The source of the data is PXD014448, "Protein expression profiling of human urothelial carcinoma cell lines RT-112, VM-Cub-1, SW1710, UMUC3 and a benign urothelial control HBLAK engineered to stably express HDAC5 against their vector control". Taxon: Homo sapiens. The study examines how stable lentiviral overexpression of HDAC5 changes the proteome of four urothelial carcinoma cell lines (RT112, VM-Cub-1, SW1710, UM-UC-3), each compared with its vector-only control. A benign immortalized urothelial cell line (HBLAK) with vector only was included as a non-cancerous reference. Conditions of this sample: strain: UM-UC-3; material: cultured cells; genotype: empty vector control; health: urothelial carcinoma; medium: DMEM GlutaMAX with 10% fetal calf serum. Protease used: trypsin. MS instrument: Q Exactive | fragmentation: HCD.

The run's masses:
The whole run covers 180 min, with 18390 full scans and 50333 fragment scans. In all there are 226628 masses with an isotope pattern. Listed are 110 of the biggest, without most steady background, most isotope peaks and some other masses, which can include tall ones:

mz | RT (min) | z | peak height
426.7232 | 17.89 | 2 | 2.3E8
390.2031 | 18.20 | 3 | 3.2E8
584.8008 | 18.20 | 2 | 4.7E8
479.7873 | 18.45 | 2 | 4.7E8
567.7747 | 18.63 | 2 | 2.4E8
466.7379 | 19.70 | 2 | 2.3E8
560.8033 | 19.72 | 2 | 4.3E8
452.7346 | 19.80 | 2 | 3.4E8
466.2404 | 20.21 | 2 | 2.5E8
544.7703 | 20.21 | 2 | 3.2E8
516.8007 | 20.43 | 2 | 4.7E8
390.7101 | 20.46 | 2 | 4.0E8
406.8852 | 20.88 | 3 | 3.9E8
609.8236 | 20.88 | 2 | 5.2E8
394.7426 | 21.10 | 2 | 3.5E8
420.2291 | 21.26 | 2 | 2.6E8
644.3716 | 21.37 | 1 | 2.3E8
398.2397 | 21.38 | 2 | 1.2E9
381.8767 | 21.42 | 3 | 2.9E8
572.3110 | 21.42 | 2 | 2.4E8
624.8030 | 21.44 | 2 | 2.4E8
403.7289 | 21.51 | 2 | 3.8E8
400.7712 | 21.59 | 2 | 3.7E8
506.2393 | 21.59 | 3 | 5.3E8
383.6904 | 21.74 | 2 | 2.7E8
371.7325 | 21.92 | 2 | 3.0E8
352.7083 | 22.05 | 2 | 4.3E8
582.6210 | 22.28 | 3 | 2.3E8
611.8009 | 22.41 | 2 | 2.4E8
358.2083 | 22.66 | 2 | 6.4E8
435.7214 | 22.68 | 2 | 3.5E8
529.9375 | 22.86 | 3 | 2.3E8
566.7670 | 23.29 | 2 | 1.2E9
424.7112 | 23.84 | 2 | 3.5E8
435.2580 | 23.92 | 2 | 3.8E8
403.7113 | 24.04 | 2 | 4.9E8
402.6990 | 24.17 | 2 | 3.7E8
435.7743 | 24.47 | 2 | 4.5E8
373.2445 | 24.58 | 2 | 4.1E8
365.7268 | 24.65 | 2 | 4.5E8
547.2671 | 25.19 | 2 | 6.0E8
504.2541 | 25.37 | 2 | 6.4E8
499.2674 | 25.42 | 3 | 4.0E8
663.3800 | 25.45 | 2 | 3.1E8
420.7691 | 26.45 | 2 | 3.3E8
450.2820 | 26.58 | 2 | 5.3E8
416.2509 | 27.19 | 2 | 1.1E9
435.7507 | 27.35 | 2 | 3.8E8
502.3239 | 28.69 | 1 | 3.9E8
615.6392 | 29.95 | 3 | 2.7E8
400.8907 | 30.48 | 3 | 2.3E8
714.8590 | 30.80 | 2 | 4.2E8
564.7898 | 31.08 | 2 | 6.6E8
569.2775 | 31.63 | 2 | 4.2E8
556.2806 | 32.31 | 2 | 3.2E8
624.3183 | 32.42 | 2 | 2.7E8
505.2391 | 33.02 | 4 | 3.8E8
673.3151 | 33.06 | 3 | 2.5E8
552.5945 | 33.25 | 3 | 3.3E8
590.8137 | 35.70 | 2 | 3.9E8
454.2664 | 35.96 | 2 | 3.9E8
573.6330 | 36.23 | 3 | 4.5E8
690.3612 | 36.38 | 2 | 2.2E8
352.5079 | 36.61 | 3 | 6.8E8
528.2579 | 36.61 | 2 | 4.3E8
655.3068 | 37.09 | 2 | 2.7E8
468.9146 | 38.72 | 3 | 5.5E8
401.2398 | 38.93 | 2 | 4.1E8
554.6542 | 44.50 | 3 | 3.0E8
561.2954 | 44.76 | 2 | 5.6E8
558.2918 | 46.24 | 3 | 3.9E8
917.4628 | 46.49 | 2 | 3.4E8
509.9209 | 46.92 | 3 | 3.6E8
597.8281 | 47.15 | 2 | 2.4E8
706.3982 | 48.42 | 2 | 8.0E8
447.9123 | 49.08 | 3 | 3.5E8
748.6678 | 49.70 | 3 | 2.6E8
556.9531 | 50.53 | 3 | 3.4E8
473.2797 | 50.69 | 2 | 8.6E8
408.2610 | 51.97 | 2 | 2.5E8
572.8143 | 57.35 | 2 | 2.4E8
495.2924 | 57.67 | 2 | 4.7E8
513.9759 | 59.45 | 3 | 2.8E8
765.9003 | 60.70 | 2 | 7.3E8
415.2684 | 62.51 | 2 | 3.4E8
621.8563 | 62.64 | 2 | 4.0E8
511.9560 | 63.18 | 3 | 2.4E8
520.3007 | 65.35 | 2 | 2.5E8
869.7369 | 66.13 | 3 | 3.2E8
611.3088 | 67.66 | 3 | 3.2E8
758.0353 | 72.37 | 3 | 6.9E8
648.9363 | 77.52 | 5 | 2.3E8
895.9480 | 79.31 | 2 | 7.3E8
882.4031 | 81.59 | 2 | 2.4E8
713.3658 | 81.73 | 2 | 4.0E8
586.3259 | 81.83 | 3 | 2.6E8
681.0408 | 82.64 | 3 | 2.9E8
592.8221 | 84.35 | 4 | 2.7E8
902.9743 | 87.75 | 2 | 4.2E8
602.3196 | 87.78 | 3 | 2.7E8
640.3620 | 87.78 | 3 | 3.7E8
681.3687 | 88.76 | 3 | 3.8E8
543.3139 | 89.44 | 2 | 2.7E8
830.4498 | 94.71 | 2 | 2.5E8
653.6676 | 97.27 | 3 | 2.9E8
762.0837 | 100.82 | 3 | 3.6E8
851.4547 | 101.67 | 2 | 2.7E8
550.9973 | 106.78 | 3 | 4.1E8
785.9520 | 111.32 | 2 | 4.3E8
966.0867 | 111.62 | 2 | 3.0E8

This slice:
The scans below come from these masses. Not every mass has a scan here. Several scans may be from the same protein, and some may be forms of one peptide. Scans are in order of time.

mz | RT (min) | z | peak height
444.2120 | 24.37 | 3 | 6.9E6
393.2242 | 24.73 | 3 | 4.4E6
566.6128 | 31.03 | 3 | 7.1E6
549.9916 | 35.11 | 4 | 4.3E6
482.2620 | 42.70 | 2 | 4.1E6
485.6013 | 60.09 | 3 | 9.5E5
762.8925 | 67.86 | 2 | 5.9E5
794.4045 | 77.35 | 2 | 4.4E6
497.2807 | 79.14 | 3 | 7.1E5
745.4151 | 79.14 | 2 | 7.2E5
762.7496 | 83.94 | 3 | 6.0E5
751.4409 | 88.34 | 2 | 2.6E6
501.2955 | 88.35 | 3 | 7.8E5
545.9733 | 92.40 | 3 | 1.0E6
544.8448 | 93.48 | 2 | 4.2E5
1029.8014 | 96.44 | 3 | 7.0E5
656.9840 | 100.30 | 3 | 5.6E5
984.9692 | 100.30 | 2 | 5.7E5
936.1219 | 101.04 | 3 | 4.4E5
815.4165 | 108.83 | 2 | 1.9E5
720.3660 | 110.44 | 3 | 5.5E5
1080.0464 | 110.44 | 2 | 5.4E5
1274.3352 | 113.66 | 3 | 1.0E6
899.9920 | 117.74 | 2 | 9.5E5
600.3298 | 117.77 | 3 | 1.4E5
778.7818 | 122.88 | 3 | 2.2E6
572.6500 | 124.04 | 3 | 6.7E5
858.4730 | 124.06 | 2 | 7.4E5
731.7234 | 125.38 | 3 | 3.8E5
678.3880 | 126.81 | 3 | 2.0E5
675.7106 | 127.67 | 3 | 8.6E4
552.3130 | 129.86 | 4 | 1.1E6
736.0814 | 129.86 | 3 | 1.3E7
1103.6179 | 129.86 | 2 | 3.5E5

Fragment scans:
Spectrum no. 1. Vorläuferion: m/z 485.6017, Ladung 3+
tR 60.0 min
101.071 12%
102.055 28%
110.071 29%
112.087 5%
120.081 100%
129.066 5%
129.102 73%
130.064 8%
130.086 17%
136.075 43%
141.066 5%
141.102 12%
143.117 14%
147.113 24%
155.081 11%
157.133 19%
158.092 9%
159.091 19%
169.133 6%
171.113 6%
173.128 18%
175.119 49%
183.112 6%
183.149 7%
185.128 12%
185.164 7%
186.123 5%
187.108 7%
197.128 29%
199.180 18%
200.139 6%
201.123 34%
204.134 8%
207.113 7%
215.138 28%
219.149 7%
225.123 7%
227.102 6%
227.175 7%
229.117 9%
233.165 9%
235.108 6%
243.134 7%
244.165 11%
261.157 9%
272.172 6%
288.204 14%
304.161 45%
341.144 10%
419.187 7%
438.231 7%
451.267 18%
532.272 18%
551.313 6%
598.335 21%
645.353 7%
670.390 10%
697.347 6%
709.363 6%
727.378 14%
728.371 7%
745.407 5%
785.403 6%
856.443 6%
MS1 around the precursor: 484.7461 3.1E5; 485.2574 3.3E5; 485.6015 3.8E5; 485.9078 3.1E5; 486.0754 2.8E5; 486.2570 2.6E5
Annotated peaks:
175.119 y1 +R
304.161 y2 +E
419.187 y3 +D
532.272 y4 +L
645.353 y5 +L
229.117 b2 +DI
697.347 b6
158.092 y1-NH3
201.123 a2
102.055 Imm-E
112.087 Imm-R-NH3
Peptide candidates: {"DIKPENLLLDER": "very high, 99%"}
From: Serine/threonine-protein kinase Chk1 (CHEK1, O14757)

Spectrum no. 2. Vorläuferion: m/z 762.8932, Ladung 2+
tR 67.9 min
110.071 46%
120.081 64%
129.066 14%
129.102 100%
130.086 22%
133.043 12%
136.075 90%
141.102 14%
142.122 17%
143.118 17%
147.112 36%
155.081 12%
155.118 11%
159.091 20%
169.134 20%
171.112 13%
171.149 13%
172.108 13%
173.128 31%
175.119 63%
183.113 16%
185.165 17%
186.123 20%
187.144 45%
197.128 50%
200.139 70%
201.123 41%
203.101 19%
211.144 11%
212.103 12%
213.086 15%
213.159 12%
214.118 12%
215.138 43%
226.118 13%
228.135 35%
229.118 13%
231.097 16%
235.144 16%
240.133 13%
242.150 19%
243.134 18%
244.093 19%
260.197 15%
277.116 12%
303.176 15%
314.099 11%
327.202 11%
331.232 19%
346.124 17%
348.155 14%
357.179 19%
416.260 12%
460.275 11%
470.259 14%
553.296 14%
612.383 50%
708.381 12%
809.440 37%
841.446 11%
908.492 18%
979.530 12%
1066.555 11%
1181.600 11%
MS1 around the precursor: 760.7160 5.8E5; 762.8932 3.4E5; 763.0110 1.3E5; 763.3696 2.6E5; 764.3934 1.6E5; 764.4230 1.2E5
Annotated peaks:
147.112 y1 +K
260.197 y2 +L
331.232 y3 +A
460.275 y4 +E
708.381 y6 +TF
809.440 y7 +T
908.492 y8 +V
979.530 y9 +A
1181.600 y11 +DS
215.138 b2 +IT
129.102 y1-H2O
130.086 y1-NH3
197.128 b2-H2O
187.144 a2
346.124 int. TED
348.155 int. FEA
120.081 Imm-F
Peptide candidates: {"ITEDSAVTTFEALK": "very high, 99%"}
From: E3 ubiquitin-protein ligase RNF220 (RNF220, Q5VTB9)

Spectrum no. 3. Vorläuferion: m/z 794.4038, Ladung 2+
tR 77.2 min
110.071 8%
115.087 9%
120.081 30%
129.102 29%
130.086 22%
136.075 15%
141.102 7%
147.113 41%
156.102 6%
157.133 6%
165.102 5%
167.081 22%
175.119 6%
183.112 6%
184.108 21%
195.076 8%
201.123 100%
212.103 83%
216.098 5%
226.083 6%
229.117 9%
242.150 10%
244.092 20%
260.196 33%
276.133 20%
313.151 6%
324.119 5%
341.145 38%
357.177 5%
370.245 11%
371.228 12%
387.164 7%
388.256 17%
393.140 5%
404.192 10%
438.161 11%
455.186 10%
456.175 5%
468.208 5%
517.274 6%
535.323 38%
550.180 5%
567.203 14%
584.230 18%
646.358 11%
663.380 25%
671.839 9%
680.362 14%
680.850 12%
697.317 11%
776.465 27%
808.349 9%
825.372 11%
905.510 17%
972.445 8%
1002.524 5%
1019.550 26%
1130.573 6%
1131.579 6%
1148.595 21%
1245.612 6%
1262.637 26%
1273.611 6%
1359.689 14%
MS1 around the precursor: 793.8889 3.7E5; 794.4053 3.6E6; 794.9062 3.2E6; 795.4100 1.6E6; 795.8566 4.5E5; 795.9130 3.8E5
Annotated peaks:
147.113 y1 +K
260.196 y2 +I
388.256 y3 +Q
535.323 y4 +F
663.380 y5 +Q
776.465 y6 +L
905.510 y7 +E
1019.550 y8 +N
1148.595 y9 +E
1262.637 y10 +N
1359.689 y11 +P
229.117 b2 +DI
129.102 y1-H2O
130.086 y1-NH3
370.245 y3-H2O
371.228 y3-NH3
646.358 y5-NH3
1002.524 y8-NH3
1130.573 y9-H2O
1245.612 y10-NH3
671.839 y11-NH3^2+
201.123 a2
184.108 int. PN-CO
212.103 int. PN
216.098 int. NE-CO
226.083 int. NE-H2O
242.150 int. LQ
244.092 int. NE
276.133 int. QF
341.145 int. PNE
357.177 int. NEL
404.192 int. QFQ
455.186 int. PNEN
517.274 int. LQFQ
584.230 int. PNENE
697.317 int. PNENEL
120.081 Imm-F
1131.579 y9-H2O isotope
Peptide candidates: {"DIPNENELQFQIK": "very high, 99%"}
From: AP-2 complex subunit beta (AP2B1, P63010)

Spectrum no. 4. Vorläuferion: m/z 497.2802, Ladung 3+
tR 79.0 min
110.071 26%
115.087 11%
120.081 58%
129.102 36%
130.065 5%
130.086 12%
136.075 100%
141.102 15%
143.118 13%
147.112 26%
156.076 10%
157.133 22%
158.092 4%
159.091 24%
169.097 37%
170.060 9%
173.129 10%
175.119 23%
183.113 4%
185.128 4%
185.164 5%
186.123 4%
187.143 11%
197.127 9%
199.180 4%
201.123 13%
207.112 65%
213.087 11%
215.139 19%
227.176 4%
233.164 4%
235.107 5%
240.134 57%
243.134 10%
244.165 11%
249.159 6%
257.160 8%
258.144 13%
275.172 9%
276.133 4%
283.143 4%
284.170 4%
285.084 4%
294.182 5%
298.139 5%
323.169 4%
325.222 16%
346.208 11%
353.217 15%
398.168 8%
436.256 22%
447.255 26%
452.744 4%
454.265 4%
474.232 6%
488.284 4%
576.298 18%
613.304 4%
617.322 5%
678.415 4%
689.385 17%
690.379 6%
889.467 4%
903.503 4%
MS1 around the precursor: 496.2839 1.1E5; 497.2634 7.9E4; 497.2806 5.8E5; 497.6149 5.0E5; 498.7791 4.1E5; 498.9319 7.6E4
Annotated peaks:
147.112 y1 +K
275.172 y2 +Q
346.208 y3 +A
447.255 y4 +T
576.298 y5 +E
689.385 y6 +L
235.107 b2 +AY
474.232 b5 +PAA
129.102 y1-H2O
130.086 y1-NH3
257.160 y2-H2O
258.144 y2-NH3
207.112 a2
240.134 int. PAA
353.217 int. PAAI
454.265 int. PAAIT
136.075 Imm-Y
Peptide candidates: {"AYPAAITILETAQK": "very high, 99%"}
From: E3 ubiquitin-protein ligase UBR5 (UBR5, O95071)

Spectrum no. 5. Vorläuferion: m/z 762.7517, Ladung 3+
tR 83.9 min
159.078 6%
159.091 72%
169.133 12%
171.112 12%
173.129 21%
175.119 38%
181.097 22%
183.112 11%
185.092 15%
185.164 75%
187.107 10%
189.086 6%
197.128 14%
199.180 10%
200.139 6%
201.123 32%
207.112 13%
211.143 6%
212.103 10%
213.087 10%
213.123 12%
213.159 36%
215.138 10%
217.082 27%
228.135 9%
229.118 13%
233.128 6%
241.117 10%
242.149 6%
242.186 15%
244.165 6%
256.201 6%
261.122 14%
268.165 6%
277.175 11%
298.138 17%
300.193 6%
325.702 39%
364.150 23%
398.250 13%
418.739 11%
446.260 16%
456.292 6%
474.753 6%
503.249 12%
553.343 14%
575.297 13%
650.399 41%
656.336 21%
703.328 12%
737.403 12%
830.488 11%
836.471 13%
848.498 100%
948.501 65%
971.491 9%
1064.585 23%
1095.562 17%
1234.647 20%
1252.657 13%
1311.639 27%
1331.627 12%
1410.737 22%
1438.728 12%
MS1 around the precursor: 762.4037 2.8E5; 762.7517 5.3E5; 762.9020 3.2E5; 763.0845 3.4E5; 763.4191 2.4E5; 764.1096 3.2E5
Annotated peaks:
175.119 y1 +R
456.292 y4 +PAL
553.343 y5 +P
277.175 y5^2+
650.399 y6 +P
325.702 y6^2+
848.498 y8 +PT
398.250 b3 +RQL
737.403 b6 +PQN
836.471 b7 +V
418.739 b7^2+
1064.585 b9 +LD
1252.657 b11 +TS
1438.728 b12 +W
830.488 y8-H2O
1234.647 b11-H2O
1410.737 a12
159.091 Imm-W
Peptide candidates: {"RQLPQNVLDTSWPTPPPALR": "very high, 99%"}
From: Unconventional myosin-Ic (MYO1C, O00159)
Probably co-isolated: LVSEFPYIEAEVK, charge 2, m/z 762.40; its peaks: b2 213.159, b3 300.193, y4 446.260, y8 948.501, y9 1095.562, y11 1311.639

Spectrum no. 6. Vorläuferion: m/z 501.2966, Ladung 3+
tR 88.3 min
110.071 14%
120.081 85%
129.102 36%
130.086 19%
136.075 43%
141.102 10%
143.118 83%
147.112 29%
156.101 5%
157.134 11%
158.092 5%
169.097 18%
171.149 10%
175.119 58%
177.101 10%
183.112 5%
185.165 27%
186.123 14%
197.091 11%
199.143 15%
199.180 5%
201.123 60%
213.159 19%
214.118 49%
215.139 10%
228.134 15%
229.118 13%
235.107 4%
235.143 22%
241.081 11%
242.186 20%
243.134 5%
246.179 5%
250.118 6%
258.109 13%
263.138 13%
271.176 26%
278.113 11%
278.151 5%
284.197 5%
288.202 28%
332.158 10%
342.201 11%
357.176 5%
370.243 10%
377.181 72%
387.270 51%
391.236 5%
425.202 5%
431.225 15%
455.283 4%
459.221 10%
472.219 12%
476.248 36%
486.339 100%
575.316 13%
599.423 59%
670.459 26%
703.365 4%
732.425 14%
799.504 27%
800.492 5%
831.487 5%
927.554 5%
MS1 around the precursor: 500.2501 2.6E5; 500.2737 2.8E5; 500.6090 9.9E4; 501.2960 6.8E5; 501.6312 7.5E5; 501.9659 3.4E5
Annotated peaks:
175.119 y1 +R
288.202 y2 +I
387.270 y3 +V
486.339 y4 +V
599.423 y5 +I
670.459 y6 +A
799.504 y7 +E
927.554 y8 +Q
214.118 b2 +VN
377.181 b3 +Y
476.248 b4 +V
575.316 b5 +V
158.092 y1-NH3
271.176 y2-NH3
370.243 y3-NH3
455.283 y8-H2O^2+
197.091 b2-NH3
459.221 b4-NH3
186.123 a2
171.149 int. VV-CO
185.165 int. IV-CO
199.143 int. VV
213.159 int. IV
228.134 int. VQ
235.143 int. YV-CO
250.118 int. NY-CO
258.109 int. QE
263.138 int. YV
278.113 int. NY
284.197 int. AIV
357.176 int. VQE
136.075 Imm-Y
Peptide candidates: {"VNYVVQEAIVVIR": "very high, 99%"}
From: AP-2 complex subunit beta (AP2B1, P63010)

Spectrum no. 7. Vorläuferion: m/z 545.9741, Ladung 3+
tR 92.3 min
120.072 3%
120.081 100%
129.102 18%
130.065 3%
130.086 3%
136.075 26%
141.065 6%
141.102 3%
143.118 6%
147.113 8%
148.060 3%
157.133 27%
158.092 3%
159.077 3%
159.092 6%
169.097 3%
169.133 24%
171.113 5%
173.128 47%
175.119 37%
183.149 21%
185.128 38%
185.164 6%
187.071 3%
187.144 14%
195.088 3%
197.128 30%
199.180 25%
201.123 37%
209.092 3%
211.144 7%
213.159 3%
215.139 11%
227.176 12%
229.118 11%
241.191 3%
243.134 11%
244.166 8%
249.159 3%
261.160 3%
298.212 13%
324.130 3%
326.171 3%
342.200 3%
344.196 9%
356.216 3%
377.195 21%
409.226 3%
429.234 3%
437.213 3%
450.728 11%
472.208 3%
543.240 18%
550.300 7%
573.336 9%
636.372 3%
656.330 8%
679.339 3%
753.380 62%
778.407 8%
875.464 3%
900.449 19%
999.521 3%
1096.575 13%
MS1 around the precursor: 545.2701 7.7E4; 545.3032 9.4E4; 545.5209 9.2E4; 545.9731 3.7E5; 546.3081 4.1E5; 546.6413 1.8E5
Annotated peaks:
175.119 y1 +R
472.208 y3 +C[Carbamidomethyl]H
543.240 y4 +A
656.330 y5 +I
753.380 y6 +P
377.195 y6^2+
900.449 y7 +F
450.728 y7^2+
999.521 y8 +V
1096.575 y9 +P
185.128 b2 +LA
298.212 b3 +L
158.092 y1-NH3
157.133 a2
169.133 int. PV-CO
183.149 int. PI-CO
197.128 int. PV
199.180 int. LL-CO
211.144 int. PI
215.139 int. LE-CO
227.176 int. LL
243.134 int. LE
326.171 int. EPV
344.196 int. PVF
356.216 int. LLE
120.081 Imm-F
Peptide candidates: {"LALLEPVFPIAC[Carbamidomethyl]HR": "very high, 99%"}
From: M-phase phosphoprotein 8 (MPHOSPH8, Q99549)

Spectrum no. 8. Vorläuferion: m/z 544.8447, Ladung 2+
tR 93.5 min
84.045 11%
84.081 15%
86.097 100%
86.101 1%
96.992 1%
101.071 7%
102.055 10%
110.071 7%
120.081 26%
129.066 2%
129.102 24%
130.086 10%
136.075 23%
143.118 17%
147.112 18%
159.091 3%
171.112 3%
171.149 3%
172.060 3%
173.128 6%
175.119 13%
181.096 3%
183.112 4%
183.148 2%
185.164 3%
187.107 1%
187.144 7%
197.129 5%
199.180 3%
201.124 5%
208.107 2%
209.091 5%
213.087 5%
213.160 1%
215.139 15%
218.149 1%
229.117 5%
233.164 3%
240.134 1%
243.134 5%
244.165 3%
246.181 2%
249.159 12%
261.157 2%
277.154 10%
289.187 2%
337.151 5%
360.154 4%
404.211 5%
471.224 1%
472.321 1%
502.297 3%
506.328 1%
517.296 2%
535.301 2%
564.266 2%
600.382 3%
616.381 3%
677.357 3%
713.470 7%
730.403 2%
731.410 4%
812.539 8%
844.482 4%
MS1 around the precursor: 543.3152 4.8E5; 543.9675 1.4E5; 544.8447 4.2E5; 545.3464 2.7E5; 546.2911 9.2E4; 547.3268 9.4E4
Annotated peaks:
175.119 y1 +R
472.321 y4 +LLA
600.382 y5 +Q
713.470 y6 +L
812.539 y7 +V
277.154 b2 +IY
249.159 a2
84.045 Imm-Q-NH3
86.097 Imm-L/I
101.071 Imm-Q
136.075 Imm-Y
Peptide candidates: {"IYVLQLLAR": "very high, 99%"}
From: Gap junction gamma-1 protein (GJC1, P36383)

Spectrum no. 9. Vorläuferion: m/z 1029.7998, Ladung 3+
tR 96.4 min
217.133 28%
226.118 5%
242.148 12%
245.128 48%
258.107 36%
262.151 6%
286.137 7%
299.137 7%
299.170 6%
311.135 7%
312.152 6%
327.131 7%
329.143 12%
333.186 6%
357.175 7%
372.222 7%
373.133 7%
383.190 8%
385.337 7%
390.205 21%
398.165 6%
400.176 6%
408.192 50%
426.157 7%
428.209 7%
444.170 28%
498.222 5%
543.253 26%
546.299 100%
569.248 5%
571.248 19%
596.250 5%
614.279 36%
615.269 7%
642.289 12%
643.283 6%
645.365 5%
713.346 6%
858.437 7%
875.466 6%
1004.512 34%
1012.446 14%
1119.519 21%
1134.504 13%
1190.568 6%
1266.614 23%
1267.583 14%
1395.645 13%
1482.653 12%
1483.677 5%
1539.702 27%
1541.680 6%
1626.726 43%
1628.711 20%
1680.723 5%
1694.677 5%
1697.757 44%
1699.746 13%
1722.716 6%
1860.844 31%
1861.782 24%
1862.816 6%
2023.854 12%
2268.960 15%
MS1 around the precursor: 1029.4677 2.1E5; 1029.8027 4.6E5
Annotated peaks: no assignments
Peptide candidates: unknown

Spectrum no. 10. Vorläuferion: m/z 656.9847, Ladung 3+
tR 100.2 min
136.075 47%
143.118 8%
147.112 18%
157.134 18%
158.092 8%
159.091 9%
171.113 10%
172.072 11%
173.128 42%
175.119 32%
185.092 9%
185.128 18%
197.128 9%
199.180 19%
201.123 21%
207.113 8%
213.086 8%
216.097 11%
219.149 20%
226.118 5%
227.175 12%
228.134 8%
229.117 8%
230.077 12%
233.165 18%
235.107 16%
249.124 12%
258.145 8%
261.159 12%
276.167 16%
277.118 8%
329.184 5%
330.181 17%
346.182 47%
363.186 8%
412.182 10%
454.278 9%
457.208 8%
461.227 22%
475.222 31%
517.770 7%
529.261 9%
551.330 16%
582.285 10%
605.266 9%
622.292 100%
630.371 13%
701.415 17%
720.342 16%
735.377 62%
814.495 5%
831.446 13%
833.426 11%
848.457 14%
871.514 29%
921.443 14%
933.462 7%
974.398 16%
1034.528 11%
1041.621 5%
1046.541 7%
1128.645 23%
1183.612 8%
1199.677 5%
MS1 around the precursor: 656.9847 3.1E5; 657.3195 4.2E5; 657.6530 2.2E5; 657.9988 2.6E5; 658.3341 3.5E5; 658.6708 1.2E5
Annotated peaks:
175.119 y1 +R
346.182 y3 +GN
475.222 y4 +E
622.292 y5 +F
735.377 y6 +I
848.457 y7 +L
201.123 b2 +SL
258.145 b3 +G
529.261 b6 +GDV
974.398 b11
158.092 y1-NH3
457.208 y4-H2O
605.266 y5-NH3
831.446 y7-NH3
412.182 b5-H2O
582.285 b7-H2O
173.128 a2
143.118 int. LG-CO
171.113 int. LG
172.072 int. GN
199.180 int. LI-CO
227.175 int. LI
228.134 int. LGG
230.077 int. GGD
233.165 int. FL-CO
249.124 int. FE-CO
261.159 int. FL
277.118 int. FE
Peptide candidates: {"SLGGDVASDGDFLIFEGNR": "very high, 99%"}
From: Transcription elongation factor SPT5 (SUPT5H, O00267)
Probably co-isolated: IASGLGLAWIVGR, charge 2, m/z 656.89; its peaks: b2 185.128, y5 630.371, y7 814.495, y8 871.514, y10 1041.621, y11 1128.645

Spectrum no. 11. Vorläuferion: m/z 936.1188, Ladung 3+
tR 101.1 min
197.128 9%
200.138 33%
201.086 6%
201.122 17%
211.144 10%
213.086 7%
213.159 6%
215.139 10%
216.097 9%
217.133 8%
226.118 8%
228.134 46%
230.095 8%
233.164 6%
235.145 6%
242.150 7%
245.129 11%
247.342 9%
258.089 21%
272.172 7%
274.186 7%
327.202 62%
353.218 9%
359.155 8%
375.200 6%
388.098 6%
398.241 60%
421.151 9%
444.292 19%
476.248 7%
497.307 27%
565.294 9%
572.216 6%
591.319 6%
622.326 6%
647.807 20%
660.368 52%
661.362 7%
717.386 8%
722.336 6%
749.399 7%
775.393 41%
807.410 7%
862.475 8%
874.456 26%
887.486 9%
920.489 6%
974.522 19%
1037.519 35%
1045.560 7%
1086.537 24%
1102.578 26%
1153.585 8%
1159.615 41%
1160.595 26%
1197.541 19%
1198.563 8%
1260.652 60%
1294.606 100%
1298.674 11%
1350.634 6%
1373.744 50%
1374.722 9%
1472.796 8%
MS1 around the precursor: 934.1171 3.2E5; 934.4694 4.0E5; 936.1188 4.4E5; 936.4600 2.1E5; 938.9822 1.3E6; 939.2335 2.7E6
Annotated peaks:
274.186 y2 +VR
444.292 y4 +GI
660.368 y6 +SE
775.393 y7 +D
874.456 y8 +V
1037.519 y9 +Y
1197.541 y10 +C[Carbamidomethyl]
1294.606 y11 +P
647.807 y11^2+
749.399 b6
375.200 b6^2+
862.475 b7 +I
1153.585 b10 +GFS
359.155 int. AEGT
421.151 int. PC[Carbamidomethyl]Y
Peptide candidates: {"KSYLAWIGFSAEGTPC[Carbamidomethyl]YVDSEGIVR picked at isotope +1": "high, 90%"}
From: WD repeat and HMG-box DNA-binding protein 1 (WDHD1, O75717)

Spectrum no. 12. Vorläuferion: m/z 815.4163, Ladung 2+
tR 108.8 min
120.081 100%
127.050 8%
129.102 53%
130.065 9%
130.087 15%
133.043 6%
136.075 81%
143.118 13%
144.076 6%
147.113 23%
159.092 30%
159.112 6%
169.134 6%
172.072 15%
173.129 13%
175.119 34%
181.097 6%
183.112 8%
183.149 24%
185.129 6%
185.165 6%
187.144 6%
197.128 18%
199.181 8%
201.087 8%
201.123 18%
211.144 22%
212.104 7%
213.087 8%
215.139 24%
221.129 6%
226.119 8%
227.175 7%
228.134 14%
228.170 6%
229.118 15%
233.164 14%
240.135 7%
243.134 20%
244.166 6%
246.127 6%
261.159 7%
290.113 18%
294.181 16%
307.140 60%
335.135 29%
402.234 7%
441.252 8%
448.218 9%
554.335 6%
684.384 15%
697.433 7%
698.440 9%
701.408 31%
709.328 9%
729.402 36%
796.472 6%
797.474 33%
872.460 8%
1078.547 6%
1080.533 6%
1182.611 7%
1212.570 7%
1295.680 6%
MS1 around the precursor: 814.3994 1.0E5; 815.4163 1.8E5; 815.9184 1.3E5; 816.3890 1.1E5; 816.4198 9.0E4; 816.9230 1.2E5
Annotated peaks:
147.113 y1 +K
294.181 y2 +F
441.252 y3 +F
554.335 y4 +I
1182.611 y10
1295.680 y11 +I
172.072 b1 +[Carbamidomethyl]-N
335.135 b2 +Y
448.218 b3 +I
129.102 y1-H2O
130.087 y1-NH3
144.076 a1
307.140 a2
120.081 Imm-F
136.075 Imm-Y
Peptide candidates: {"[Carbamidomethyl]-NYIVEDGDIIFFK": "high, 90%"}
From: Obg-like ATPase 1 (OLA1, Q9NTK5)

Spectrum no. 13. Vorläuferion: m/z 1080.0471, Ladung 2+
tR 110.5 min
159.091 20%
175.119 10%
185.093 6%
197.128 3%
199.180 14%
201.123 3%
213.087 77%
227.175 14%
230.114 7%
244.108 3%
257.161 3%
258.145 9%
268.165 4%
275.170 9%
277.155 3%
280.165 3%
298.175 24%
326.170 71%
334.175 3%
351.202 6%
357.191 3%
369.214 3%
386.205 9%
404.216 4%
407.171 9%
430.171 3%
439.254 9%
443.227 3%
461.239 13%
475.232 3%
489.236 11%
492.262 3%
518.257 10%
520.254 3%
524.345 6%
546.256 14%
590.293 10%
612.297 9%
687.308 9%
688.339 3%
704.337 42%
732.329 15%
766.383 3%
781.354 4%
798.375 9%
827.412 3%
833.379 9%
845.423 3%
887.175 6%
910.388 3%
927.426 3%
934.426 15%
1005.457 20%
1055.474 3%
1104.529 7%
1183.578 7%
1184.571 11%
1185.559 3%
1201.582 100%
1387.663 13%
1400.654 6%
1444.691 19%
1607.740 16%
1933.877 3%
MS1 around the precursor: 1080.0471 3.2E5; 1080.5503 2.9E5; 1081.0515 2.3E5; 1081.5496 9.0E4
Annotated peaks:
275.170 y2 +QK
404.216 y3 +E
590.293 y4 +W
704.337 y5 +N
833.379 y6 +E
934.426 y7 +T
1005.457 y8 +A
1104.529 y9 +V
1201.582 y10 +P
1387.663 y11 +W
1444.691 y12 +G
1607.740 y13 +Y
227.175 b2 +LL
439.254 b4 +PD
257.161 y2-H2O
258.145 y2-NH3
386.205 y3-H2O
687.308 y5-NH3
1183.578 y10-H2O
199.180 a2
185.093 int. PD-CO
197.128 int. PV
213.087 int. PD
244.108 int. GW
268.165 int. PVA
277.155 int. IY
326.170 int. LPD
334.175 int. IYG
369.214 int. PVAT
407.171 int. YGW
430.171 int. ENW
489.236 int. PDIY
520.254 int. IYGW
546.256 int. PDIYG
612.297 int. PVATEN
732.329 int. PDIYGW
159.091 Imm-W
Peptide candidates: {"LLPDIYGWPVATENWEQK": "very high, 99%"}
From: Neprilysin (MME, P08473)

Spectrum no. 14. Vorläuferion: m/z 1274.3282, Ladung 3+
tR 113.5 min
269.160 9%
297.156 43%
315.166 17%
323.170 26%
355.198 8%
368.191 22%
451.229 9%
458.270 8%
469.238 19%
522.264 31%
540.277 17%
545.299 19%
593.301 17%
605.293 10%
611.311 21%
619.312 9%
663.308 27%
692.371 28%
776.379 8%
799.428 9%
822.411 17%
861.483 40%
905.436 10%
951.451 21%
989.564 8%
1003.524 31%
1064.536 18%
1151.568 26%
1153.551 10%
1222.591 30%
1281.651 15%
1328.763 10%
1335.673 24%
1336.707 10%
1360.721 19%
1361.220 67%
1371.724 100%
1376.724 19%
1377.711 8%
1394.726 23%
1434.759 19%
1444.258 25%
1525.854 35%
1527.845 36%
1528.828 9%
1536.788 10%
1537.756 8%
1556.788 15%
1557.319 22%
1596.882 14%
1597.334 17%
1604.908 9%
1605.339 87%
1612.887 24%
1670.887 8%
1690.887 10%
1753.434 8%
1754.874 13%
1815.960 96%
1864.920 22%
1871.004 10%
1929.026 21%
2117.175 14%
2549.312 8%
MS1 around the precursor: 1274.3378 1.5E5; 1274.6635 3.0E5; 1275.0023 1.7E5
Annotated peaks:
458.270 y4
545.299 y5 +S
822.411 y7 +NY
951.451 y8 +E
1064.536 y9 +L
1151.568 y10 +S
1222.591 y11 +A
1335.673 y12 +I
1434.759 y13 +V
1815.960 y17
1929.026 y18 +L
1444.258 y26^2+
1605.339 y29^2+ +PPQ
1753.434 y33^2+
315.166 b4
540.277 b7 +PAG
611.311 b8 +A
297.156 b4-H2O
522.264 b7-H2O
593.301 b8-H2O
323.170 int. PPQ
451.229 int. PQPQ
663.308 int. PPQPQD
Peptide candidates: {"ATAAPAGAPPQPQDLEFTKLPNGLVIASLENYSPVSR picked at isotope +1": "high, 85%", "ATAAPAGAPPQ[Deamidated]PQDLEFTKLPNGLVIASLENYSPVSR": "very low, 5%"}
From: Cytochrome b-c1 complex subunit 2, mitochondrial (UQCRC2, P22695)

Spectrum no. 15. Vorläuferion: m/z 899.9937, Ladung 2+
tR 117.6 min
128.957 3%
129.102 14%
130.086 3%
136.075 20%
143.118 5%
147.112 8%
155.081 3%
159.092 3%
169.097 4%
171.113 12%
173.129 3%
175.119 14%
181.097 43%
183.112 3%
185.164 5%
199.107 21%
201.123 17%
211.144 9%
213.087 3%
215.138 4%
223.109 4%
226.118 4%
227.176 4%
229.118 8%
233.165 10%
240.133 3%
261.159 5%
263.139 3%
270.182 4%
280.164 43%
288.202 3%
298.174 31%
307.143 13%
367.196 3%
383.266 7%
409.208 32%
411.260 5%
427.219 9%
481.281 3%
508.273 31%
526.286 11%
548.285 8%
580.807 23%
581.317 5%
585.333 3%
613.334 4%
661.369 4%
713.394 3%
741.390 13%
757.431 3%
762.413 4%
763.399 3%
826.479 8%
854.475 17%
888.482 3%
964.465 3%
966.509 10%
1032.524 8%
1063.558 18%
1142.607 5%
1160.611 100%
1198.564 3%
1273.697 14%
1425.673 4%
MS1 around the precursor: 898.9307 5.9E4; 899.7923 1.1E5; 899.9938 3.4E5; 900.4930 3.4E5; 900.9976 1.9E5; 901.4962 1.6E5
Annotated peaks:
147.112 y1 +K
307.143 y2 +C[Carbamidomethyl]
548.285 y5 +GAI
661.369 y6 +I
762.413 y7 +T
966.509 y9 +GF
1063.558 y10 +P
1160.611 y11 +P
580.807 y11^2+
1273.697 y12 +L
229.118 b2 +DL
427.219 b4 +PT
526.286 b5 +V
129.102 y1-H2O
130.086 y1-NH3
1142.607 y11-H2O
409.208 b4-H2O
508.273 b5-H2O
201.123 a2
298.174 a3
143.118 int. IG-CO
155.081 int. PG
171.113 int. IG
181.097 int. PT-H2O
199.107 int. PT
211.144 int. LP
215.138 int. TI
411.260 int. LPTV
613.334 int. PPGFTI
Peptide candidates: {"DLPTVLPPGFTIGAIC[Carbamidomethyl]K": "very high, 99%"}
From: Porphobilinogen deaminase (HMBS, P08397)

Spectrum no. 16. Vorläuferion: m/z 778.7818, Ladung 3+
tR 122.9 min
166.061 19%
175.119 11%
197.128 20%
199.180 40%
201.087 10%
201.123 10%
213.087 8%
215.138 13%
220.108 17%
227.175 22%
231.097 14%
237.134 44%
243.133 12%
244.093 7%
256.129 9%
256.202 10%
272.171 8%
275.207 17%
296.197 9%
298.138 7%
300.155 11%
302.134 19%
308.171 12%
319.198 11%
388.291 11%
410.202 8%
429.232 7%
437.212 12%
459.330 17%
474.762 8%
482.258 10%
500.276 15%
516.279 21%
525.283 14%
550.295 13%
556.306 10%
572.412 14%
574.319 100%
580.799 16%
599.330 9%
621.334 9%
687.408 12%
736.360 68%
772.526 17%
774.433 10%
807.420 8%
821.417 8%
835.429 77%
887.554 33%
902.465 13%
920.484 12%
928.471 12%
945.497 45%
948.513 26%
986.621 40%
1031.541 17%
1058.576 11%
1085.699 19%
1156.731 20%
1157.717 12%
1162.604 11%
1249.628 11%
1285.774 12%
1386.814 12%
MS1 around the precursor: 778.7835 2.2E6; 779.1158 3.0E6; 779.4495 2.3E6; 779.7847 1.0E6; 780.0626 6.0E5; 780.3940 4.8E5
Annotated peaks:
275.207 y2 +KK
388.291 y3 +I
459.330 y4 +A
572.412 y5 +L
772.526 y7 +SI
887.554 y8 +D
986.621 y9 +V
1085.699 y10 +V
1156.731 y11 +A
1285.774 y12 +E
1386.814 y13 +T
237.134 b2 +VH
308.171 b3 +A
437.212 b4 +E
550.295 b5 +L
621.334 b6 +A
736.360 b7 +D
835.429 b8 +V
948.513 b9 +L
474.762 b9^2+
525.283 b10^2+ +T
1249.628 b12 +EA
1031.541 b10-H2O
516.279 b10-H2O^2+
580.799 b11-H2O^2+
197.128 int. LT-H2O
201.087 int. AE
201.123 int. SI
213.087 int. TE-H2O
215.138 int. LT
231.097 int. TE
243.133 int. EL
300.155 int. LAD
302.134 int. TEA
429.232 int. DVLT
Peptide candidates: {"VHAELADVLTEAVVDSILAIKK": "very high, 99%"}
From: T-complex protein 1 subunit zeta (CCT6A, P40227)
Probably co-isolated: ILTSVDQYLELIGNSLPGTTAK, charge 3, m/z 778.42; its peaks: b2 227.175, y3 319.198, y6 574.319, y8 774.433, y10 945.497, y11 1058.576

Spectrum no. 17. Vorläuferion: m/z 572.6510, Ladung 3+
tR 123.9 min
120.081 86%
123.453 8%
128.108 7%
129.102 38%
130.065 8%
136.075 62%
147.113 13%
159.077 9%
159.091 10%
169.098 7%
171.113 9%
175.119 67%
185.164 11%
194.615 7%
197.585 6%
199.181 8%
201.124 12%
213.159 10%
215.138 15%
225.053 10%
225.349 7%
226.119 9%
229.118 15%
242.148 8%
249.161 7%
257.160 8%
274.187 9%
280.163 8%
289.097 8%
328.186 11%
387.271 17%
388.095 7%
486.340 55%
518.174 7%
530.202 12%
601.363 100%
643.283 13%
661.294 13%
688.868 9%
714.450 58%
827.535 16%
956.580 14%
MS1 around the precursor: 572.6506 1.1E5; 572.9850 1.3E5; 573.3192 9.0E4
Annotated peaks:
175.119 y1 +R
274.187 y2 +V
387.271 y3 +I
486.340 y4 +V
601.363 y5 +D
714.450 y6 +L
827.535 y7 +I
956.580 y8 +E
661.294 b6
257.160 y2-NH3
530.202 b5-H2O
643.283 b6-H2O
185.164 int. LV-CO
201.124 int. VE-CO
213.159 int. LV
229.118 int. VE
289.097 int. C[Carbamidomethyl]Q
328.186 int. LDV
Peptide candidates: {"SC[Carbamidomethyl]QTALVEILDVIVR": "very high, 99%"}
From: Isoleucine--tRNA ligase, mitochondrial (IARS2, Q9NSE4)

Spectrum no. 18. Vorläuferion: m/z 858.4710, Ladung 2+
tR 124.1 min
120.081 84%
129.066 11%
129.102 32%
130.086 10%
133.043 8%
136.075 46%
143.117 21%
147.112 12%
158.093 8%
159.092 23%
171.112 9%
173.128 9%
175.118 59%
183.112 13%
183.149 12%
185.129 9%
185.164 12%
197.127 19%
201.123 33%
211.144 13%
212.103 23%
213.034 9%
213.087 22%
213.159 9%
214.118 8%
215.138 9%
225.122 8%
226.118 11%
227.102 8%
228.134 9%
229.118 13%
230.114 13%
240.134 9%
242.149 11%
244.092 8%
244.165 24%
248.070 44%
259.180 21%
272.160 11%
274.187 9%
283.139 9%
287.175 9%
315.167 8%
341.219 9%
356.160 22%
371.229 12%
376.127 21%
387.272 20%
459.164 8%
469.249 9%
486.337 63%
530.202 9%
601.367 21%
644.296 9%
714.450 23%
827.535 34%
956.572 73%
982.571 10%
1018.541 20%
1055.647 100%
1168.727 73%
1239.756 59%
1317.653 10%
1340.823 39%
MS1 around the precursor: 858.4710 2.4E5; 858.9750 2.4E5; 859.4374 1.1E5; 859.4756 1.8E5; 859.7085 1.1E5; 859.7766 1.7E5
Same neutral mass as scan 17, at another charge and at about the same time. Shared peaks include that scan's y1, y2, y3, y4, y5, y6, y7 and y8.
Annotated peaks:
175.118 y1 +R
274.187 y2 +V
387.272 y3 +I
486.337 y4 +V
601.367 y5 +D
714.450 y6 +L
827.535 y7 +I
956.572 y8 +E
1055.647 y9 +V
1168.727 y10 +L
1239.756 y11 +A
1340.823 y12 +T
248.070 b2 +SC[Carbamidomethyl]
376.127 b3 +Q
158.093 y1-NH3
459.164 b4-H2O
530.202 b5-H2O
185.129 int. AL
185.164 int. LV-CO
201.123 int. VE-CO
212.103 int. QT-H2O
213.159 int. LV
229.118 int. VE
230.114 int. QT
133.043 Imm-C(cam)
Peptide candidates: {"SC[Carbamidomethyl]QTALVEILDVIVR": "very high, 99%"}
From: Isoleucine--tRNA ligase, mitochondrial (IARS2, Q9NSE4)

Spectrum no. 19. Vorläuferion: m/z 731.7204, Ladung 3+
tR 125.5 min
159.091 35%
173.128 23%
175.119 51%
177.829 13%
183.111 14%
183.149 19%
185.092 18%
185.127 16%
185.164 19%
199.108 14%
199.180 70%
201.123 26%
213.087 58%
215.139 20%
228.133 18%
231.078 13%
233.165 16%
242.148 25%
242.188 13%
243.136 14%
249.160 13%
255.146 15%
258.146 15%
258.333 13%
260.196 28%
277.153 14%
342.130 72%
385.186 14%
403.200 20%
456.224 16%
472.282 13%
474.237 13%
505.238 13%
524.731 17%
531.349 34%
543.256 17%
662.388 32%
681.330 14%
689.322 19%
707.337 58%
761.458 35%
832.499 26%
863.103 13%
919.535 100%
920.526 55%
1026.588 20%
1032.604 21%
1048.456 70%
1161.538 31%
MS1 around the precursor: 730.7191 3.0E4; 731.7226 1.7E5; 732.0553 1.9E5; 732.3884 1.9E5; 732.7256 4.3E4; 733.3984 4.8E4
Annotated peaks:
260.196 y2 +LK
531.349 y5 +TAV
662.388 y6 +M
761.458 y7 +V
832.499 y8 +A
1032.604 y10 +LS
505.238 b5
707.337 b7 +TT
1048.456 b10 +PDE
524.731 b10^2+
1161.538 b11 +L
681.330 b13^2+ +LS
689.322 b7-H2O
258.146 int. SAV
342.130 int. PDE
403.200 int. AVMT
Peptide candidates: {"GGFKDTTPDELLSAVMTAVLK": "very high, 99%"}
From: 3-ketoacyl-CoA thiolase, peroxisomal (ACAA1, P09110)

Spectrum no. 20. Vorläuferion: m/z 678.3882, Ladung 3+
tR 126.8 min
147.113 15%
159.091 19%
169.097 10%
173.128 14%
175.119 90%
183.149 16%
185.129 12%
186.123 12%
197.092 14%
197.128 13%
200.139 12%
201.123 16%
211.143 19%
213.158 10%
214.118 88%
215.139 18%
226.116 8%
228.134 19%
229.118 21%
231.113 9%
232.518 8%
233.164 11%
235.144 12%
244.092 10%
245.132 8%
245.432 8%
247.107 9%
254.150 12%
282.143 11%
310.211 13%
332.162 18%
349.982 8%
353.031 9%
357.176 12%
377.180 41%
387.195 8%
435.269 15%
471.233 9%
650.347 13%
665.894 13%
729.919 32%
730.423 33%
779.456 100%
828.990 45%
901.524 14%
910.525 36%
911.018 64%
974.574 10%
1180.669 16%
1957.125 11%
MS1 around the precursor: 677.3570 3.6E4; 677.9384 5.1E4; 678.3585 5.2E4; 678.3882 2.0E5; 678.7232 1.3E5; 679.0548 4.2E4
Against scan 6, this peptide measures about 531.27 Da heavier. Recurring here: scan 6's b2, b3 and y1.
Annotated peaks:
175.119 y1 +R
435.269 y3 +IF
665.894 y11^2+
729.919 y12^2+ +Q
779.456 y13^2+ +V
828.990 y14^2+ +V
910.525 y15^2+ +Y
214.118 b2 +VN
377.180 b3 +Y
901.524 y7-NH3
197.092 b2-NH3
186.123 a2
185.129 int. AI
200.139 int. VQ-CO
201.123 int. DI-CO
213.158 int. IV
228.134 int. VQ
229.118 int. DI
357.176 int. VQE
730.423 y12^2+ isotope
Peptide candidates: {"VNYVVQEAIVVIRDIFR": "high, 90%"}
From: AP-2 complex subunit beta (AP2B1, P63010)

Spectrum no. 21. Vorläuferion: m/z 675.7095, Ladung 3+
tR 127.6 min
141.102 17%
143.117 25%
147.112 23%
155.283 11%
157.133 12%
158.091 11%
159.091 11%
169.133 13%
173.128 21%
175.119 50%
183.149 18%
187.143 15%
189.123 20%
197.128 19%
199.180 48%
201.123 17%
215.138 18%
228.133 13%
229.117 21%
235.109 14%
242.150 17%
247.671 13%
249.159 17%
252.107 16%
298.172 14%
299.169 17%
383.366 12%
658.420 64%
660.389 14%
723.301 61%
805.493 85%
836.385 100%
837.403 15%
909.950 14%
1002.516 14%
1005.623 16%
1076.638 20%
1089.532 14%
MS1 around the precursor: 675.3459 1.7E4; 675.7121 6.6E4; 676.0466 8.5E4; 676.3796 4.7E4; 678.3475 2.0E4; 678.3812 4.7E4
Annotated peaks:
175.119 y1 +R
658.420 y6
805.493 y7 +F
1076.638 y10 +ASI
252.107 b2 +NH
723.301 b6
836.385 b7 +I
158.091 y1-NH3
1089.532 b10-H2O
173.128 int. SI-CO
201.123 int. SI
228.133 int. NI
229.117 int. LD
Peptide candidates: {"NHLDENILASIFGSLLLR": "high, 90%"}
From: Type II inositol 1,4,5-trisphosphate 5-phosphatase (INPP5B, P32019)

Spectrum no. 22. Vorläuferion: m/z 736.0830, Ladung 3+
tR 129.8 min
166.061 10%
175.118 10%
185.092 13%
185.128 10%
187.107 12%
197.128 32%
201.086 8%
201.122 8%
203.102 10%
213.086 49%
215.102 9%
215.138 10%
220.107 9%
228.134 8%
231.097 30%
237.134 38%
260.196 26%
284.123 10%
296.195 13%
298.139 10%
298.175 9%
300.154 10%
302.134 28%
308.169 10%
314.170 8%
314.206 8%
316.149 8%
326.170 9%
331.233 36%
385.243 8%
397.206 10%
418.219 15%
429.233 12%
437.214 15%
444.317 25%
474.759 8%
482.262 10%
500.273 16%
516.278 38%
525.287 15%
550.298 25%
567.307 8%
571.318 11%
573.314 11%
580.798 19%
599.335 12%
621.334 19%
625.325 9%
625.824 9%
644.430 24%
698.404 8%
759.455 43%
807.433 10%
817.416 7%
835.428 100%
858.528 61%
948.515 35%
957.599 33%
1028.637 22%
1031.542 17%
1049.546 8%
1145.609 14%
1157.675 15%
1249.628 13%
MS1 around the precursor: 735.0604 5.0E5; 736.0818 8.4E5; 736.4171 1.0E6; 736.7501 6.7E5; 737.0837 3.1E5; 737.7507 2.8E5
Relative to scan 16, this peptide measures about 128.10 Da lighter. The peaks in common include scan 16's b4, b5, b6, b8, b9, b9^2+, b10^2+ and b12. Shifted by that mass: scan 16's y3 to 260.196 (y2 here), y4 to 331.233 (y3 here), y5 to 444.317 (y4 here), y7 to 644.430 (y6 here), y8 to 759.455 (y7 here).
Annotated peaks:
260.196 y2 +IK
331.233 y3 +A
444.317 y4 +L
644.430 y6 +SI
759.455 y7 +D
858.528 y8 +V
957.599 y9 +V
1028.637 y10 +A
1157.675 y11 +E
237.134 b2 +VH
308.169 b3 +A
437.214 b4 +E
550.298 b5 +L
621.334 b6 +A
835.428 b8 +DV
418.219 b8^2+
948.515 b9 +L
474.759 b9^2+
1049.546 b10 +T
525.287 b10^2+
1249.628 b12 +EA
625.325 b12^2+
314.206 y3-NH3
817.416 b8-H2O
1031.542 b10-H2O
516.278 b10-H2O^2+
580.798 b11-H2O^2+
807.433 a8
185.128 int. LA
187.107 int. DV-CO
197.128 int. LT-H2O
201.086 int. AE
201.122 int. SI
203.102 int. TE-CO
213.086 int. TE-H2O
215.102 int. DV
215.138 int. LT
231.097 int. TE
284.123 int. TEA-H2O
298.139 int. DSI-H2O
300.154 int. LAD
302.134 int. TEA
314.170 int. AEL
316.149 int. DSI
385.243 int. SILA
429.233 int. DVLT
625.824 b12^2+ isotope
Peptide candidates: {"VHAELADVLTEAVVDSILAIK": "very high, 99%"}
From: T-complex protein 1 subunit zeta (CCT6A, P40227)

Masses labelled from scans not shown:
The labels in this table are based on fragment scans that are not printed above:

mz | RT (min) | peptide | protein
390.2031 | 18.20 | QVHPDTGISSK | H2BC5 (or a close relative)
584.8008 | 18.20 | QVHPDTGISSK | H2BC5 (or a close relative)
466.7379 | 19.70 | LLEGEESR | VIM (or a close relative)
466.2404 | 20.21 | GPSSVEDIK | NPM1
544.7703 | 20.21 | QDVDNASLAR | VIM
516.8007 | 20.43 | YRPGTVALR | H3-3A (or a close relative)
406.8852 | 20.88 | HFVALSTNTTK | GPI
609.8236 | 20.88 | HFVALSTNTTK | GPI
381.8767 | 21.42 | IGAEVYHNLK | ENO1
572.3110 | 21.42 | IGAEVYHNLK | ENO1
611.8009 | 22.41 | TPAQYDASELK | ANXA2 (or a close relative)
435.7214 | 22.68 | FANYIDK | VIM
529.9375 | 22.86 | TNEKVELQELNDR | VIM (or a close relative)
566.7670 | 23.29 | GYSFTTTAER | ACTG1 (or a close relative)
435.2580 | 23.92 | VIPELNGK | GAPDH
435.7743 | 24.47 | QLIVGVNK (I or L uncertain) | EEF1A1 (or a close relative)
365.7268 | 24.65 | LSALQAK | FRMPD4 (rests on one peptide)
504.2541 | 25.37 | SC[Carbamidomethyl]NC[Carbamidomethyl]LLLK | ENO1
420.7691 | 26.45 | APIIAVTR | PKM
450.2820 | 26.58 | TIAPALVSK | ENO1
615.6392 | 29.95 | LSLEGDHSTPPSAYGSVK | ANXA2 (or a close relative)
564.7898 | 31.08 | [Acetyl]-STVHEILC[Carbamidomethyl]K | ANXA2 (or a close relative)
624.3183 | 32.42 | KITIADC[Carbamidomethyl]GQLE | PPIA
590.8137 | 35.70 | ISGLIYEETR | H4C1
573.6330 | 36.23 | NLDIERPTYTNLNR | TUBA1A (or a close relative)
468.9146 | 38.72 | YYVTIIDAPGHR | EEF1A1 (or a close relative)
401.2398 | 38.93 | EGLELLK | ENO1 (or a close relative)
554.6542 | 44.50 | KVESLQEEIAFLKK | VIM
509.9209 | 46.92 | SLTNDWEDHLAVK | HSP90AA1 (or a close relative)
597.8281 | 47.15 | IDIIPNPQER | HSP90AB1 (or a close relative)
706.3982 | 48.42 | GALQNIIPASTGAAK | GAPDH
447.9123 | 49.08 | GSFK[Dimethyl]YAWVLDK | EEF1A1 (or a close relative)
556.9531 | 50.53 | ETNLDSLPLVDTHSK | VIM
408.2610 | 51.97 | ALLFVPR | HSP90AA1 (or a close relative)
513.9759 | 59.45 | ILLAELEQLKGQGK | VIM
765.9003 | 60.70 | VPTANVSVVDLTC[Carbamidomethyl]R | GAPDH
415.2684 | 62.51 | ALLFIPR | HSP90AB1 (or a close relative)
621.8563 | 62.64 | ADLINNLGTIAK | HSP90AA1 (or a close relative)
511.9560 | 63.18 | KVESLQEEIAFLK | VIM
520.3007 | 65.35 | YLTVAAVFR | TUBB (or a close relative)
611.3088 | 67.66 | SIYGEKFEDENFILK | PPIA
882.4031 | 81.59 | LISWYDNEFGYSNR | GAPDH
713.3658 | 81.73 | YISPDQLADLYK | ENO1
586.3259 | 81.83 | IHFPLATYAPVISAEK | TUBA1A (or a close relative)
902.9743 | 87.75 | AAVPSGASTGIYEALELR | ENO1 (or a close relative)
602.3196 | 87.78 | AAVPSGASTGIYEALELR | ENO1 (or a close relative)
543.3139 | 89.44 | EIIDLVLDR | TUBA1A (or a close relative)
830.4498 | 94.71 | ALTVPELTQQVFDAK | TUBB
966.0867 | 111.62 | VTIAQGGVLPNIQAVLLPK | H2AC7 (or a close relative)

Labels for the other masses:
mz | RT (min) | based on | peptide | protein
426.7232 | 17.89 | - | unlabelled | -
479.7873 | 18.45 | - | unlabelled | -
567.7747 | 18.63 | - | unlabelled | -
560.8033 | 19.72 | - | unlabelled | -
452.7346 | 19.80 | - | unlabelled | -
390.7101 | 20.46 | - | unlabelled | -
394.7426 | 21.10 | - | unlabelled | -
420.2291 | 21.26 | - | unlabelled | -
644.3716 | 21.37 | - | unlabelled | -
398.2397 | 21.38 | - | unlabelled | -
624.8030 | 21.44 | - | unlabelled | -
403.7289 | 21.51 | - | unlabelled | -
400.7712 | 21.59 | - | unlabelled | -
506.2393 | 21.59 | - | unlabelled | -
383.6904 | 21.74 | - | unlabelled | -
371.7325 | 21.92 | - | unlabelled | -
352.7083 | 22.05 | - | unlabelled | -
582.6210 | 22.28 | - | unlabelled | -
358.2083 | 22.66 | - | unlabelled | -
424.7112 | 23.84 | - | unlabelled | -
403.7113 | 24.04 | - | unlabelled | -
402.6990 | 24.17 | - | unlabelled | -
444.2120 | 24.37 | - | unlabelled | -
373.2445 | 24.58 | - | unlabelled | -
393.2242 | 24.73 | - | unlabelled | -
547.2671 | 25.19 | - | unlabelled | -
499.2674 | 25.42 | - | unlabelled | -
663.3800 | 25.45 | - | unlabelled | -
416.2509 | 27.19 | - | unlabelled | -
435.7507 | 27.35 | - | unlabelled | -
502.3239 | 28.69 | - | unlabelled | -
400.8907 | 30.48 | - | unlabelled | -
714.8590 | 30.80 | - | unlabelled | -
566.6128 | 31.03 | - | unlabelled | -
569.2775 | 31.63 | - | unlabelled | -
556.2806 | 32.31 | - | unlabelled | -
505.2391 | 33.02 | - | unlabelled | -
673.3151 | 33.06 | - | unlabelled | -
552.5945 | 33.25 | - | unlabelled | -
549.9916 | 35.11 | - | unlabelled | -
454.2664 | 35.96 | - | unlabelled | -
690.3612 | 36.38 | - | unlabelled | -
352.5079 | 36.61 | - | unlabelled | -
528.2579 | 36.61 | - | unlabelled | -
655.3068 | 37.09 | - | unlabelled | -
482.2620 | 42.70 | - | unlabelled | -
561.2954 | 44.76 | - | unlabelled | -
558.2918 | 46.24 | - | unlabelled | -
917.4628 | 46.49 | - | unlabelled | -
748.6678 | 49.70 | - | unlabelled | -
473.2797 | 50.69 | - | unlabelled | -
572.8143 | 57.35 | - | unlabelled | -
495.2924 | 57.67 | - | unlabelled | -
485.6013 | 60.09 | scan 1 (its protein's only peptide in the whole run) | DIKPENLLLDER | CHEK1 (rests on one peptide)
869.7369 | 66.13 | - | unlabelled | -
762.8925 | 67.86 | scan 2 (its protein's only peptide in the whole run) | ITEDSAVTTFEALK | RNF220 (rests on one peptide)
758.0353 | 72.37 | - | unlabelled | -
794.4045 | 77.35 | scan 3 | DIPNENELQFQIK | AP2B1
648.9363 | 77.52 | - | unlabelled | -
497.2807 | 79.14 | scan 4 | AYPAAITILETAQK | UBR5
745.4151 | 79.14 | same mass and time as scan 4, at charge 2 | AYPAAITILETAQK | UBR5
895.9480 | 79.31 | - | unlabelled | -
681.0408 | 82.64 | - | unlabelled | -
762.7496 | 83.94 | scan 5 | RQLPQNVLDTSWPTPPPALR | MYO1C
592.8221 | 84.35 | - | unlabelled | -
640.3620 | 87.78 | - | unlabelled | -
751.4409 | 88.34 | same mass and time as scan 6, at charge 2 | VNYVVQEAIVVIR | AP2B1
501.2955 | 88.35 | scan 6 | VNYVVQEAIVVIR | AP2B1
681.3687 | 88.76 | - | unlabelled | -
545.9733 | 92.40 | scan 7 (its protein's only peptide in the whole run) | LALLEPVFPIAC[Carbamidomethyl]HR | MPHOSPH8 (rests on one peptide)
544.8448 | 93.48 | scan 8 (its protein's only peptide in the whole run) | IYVLQLLAR | GJC1 (rests on one peptide)
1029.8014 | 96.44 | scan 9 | unlabelled | -
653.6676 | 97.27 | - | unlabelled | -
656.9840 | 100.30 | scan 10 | SLGGDVASDGDFLIFEGNR | SUPT5H
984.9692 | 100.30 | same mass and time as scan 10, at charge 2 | SLGGDVASDGDFLIFEGNR | SUPT5H
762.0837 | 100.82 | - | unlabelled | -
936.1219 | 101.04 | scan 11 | KSYLAWIGFSAEGTPC[Carbamidomethyl]YVDSEGIVR picked at isotope +1 | WDHD1
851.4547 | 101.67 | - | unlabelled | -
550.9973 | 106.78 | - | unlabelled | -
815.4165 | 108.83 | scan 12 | [Carbamidomethyl]-NYIVEDGDIIFFK | OLA1
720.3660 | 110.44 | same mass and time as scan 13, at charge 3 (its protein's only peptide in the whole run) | LLPDIYGWPVATENWEQK | MME (rests on one peptide)
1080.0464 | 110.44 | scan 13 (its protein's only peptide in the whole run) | LLPDIYGWPVATENWEQK | MME (rests on one peptide)
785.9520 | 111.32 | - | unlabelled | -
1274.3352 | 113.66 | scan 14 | ATAAPAGAPPQPQDLEFTKLPNGLVIASLENYSPVSR picked at isotope +1 | UQCRC2
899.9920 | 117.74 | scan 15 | DLPTVLPPGFTIGAIC[Carbamidomethyl]K | HMBS
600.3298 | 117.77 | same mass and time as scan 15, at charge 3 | DLPTVLPPGFTIGAIC[Carbamidomethyl]K | HMBS
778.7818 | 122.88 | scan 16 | VHAELADVLTEAVVDSILAIKK | CCT6A
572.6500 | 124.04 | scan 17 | SC[Carbamidomethyl]QTALVEILDVIVR | IARS2
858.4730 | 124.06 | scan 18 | SC[Carbamidomethyl]QTALVEILDVIVR | IARS2
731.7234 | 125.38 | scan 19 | GGFKDTTPDELLSAVMTAVLK | ACAA1
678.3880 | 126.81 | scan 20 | VNYVVQEAIVVIRDIFR | AP2B1
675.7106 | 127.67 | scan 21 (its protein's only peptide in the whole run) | NHLDENILASIFGSLLLR | INPP5B (rests on one peptide)
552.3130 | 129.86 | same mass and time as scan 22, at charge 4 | VHAELADVLTEAVVDSILAIK | CCT6A
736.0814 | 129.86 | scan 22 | VHAELADVLTEAVVDSILAIK | CCT6A
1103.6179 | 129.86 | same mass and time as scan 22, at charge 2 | VHAELADVLTEAVVDSILAIK | CCT6A

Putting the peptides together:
- Scans 3, 6 and 20: 3 peptides of AP-2 complex subunit beta (AP2B1, P63010). These scans cover residues 403-419 and 843-855 of its 937 residues.
- Scans 16 and 22: 2 peptides of T-complex protein 1 subunit zeta (CCT6A, P40227). These scans cover residues 160-181 of its 531 residues.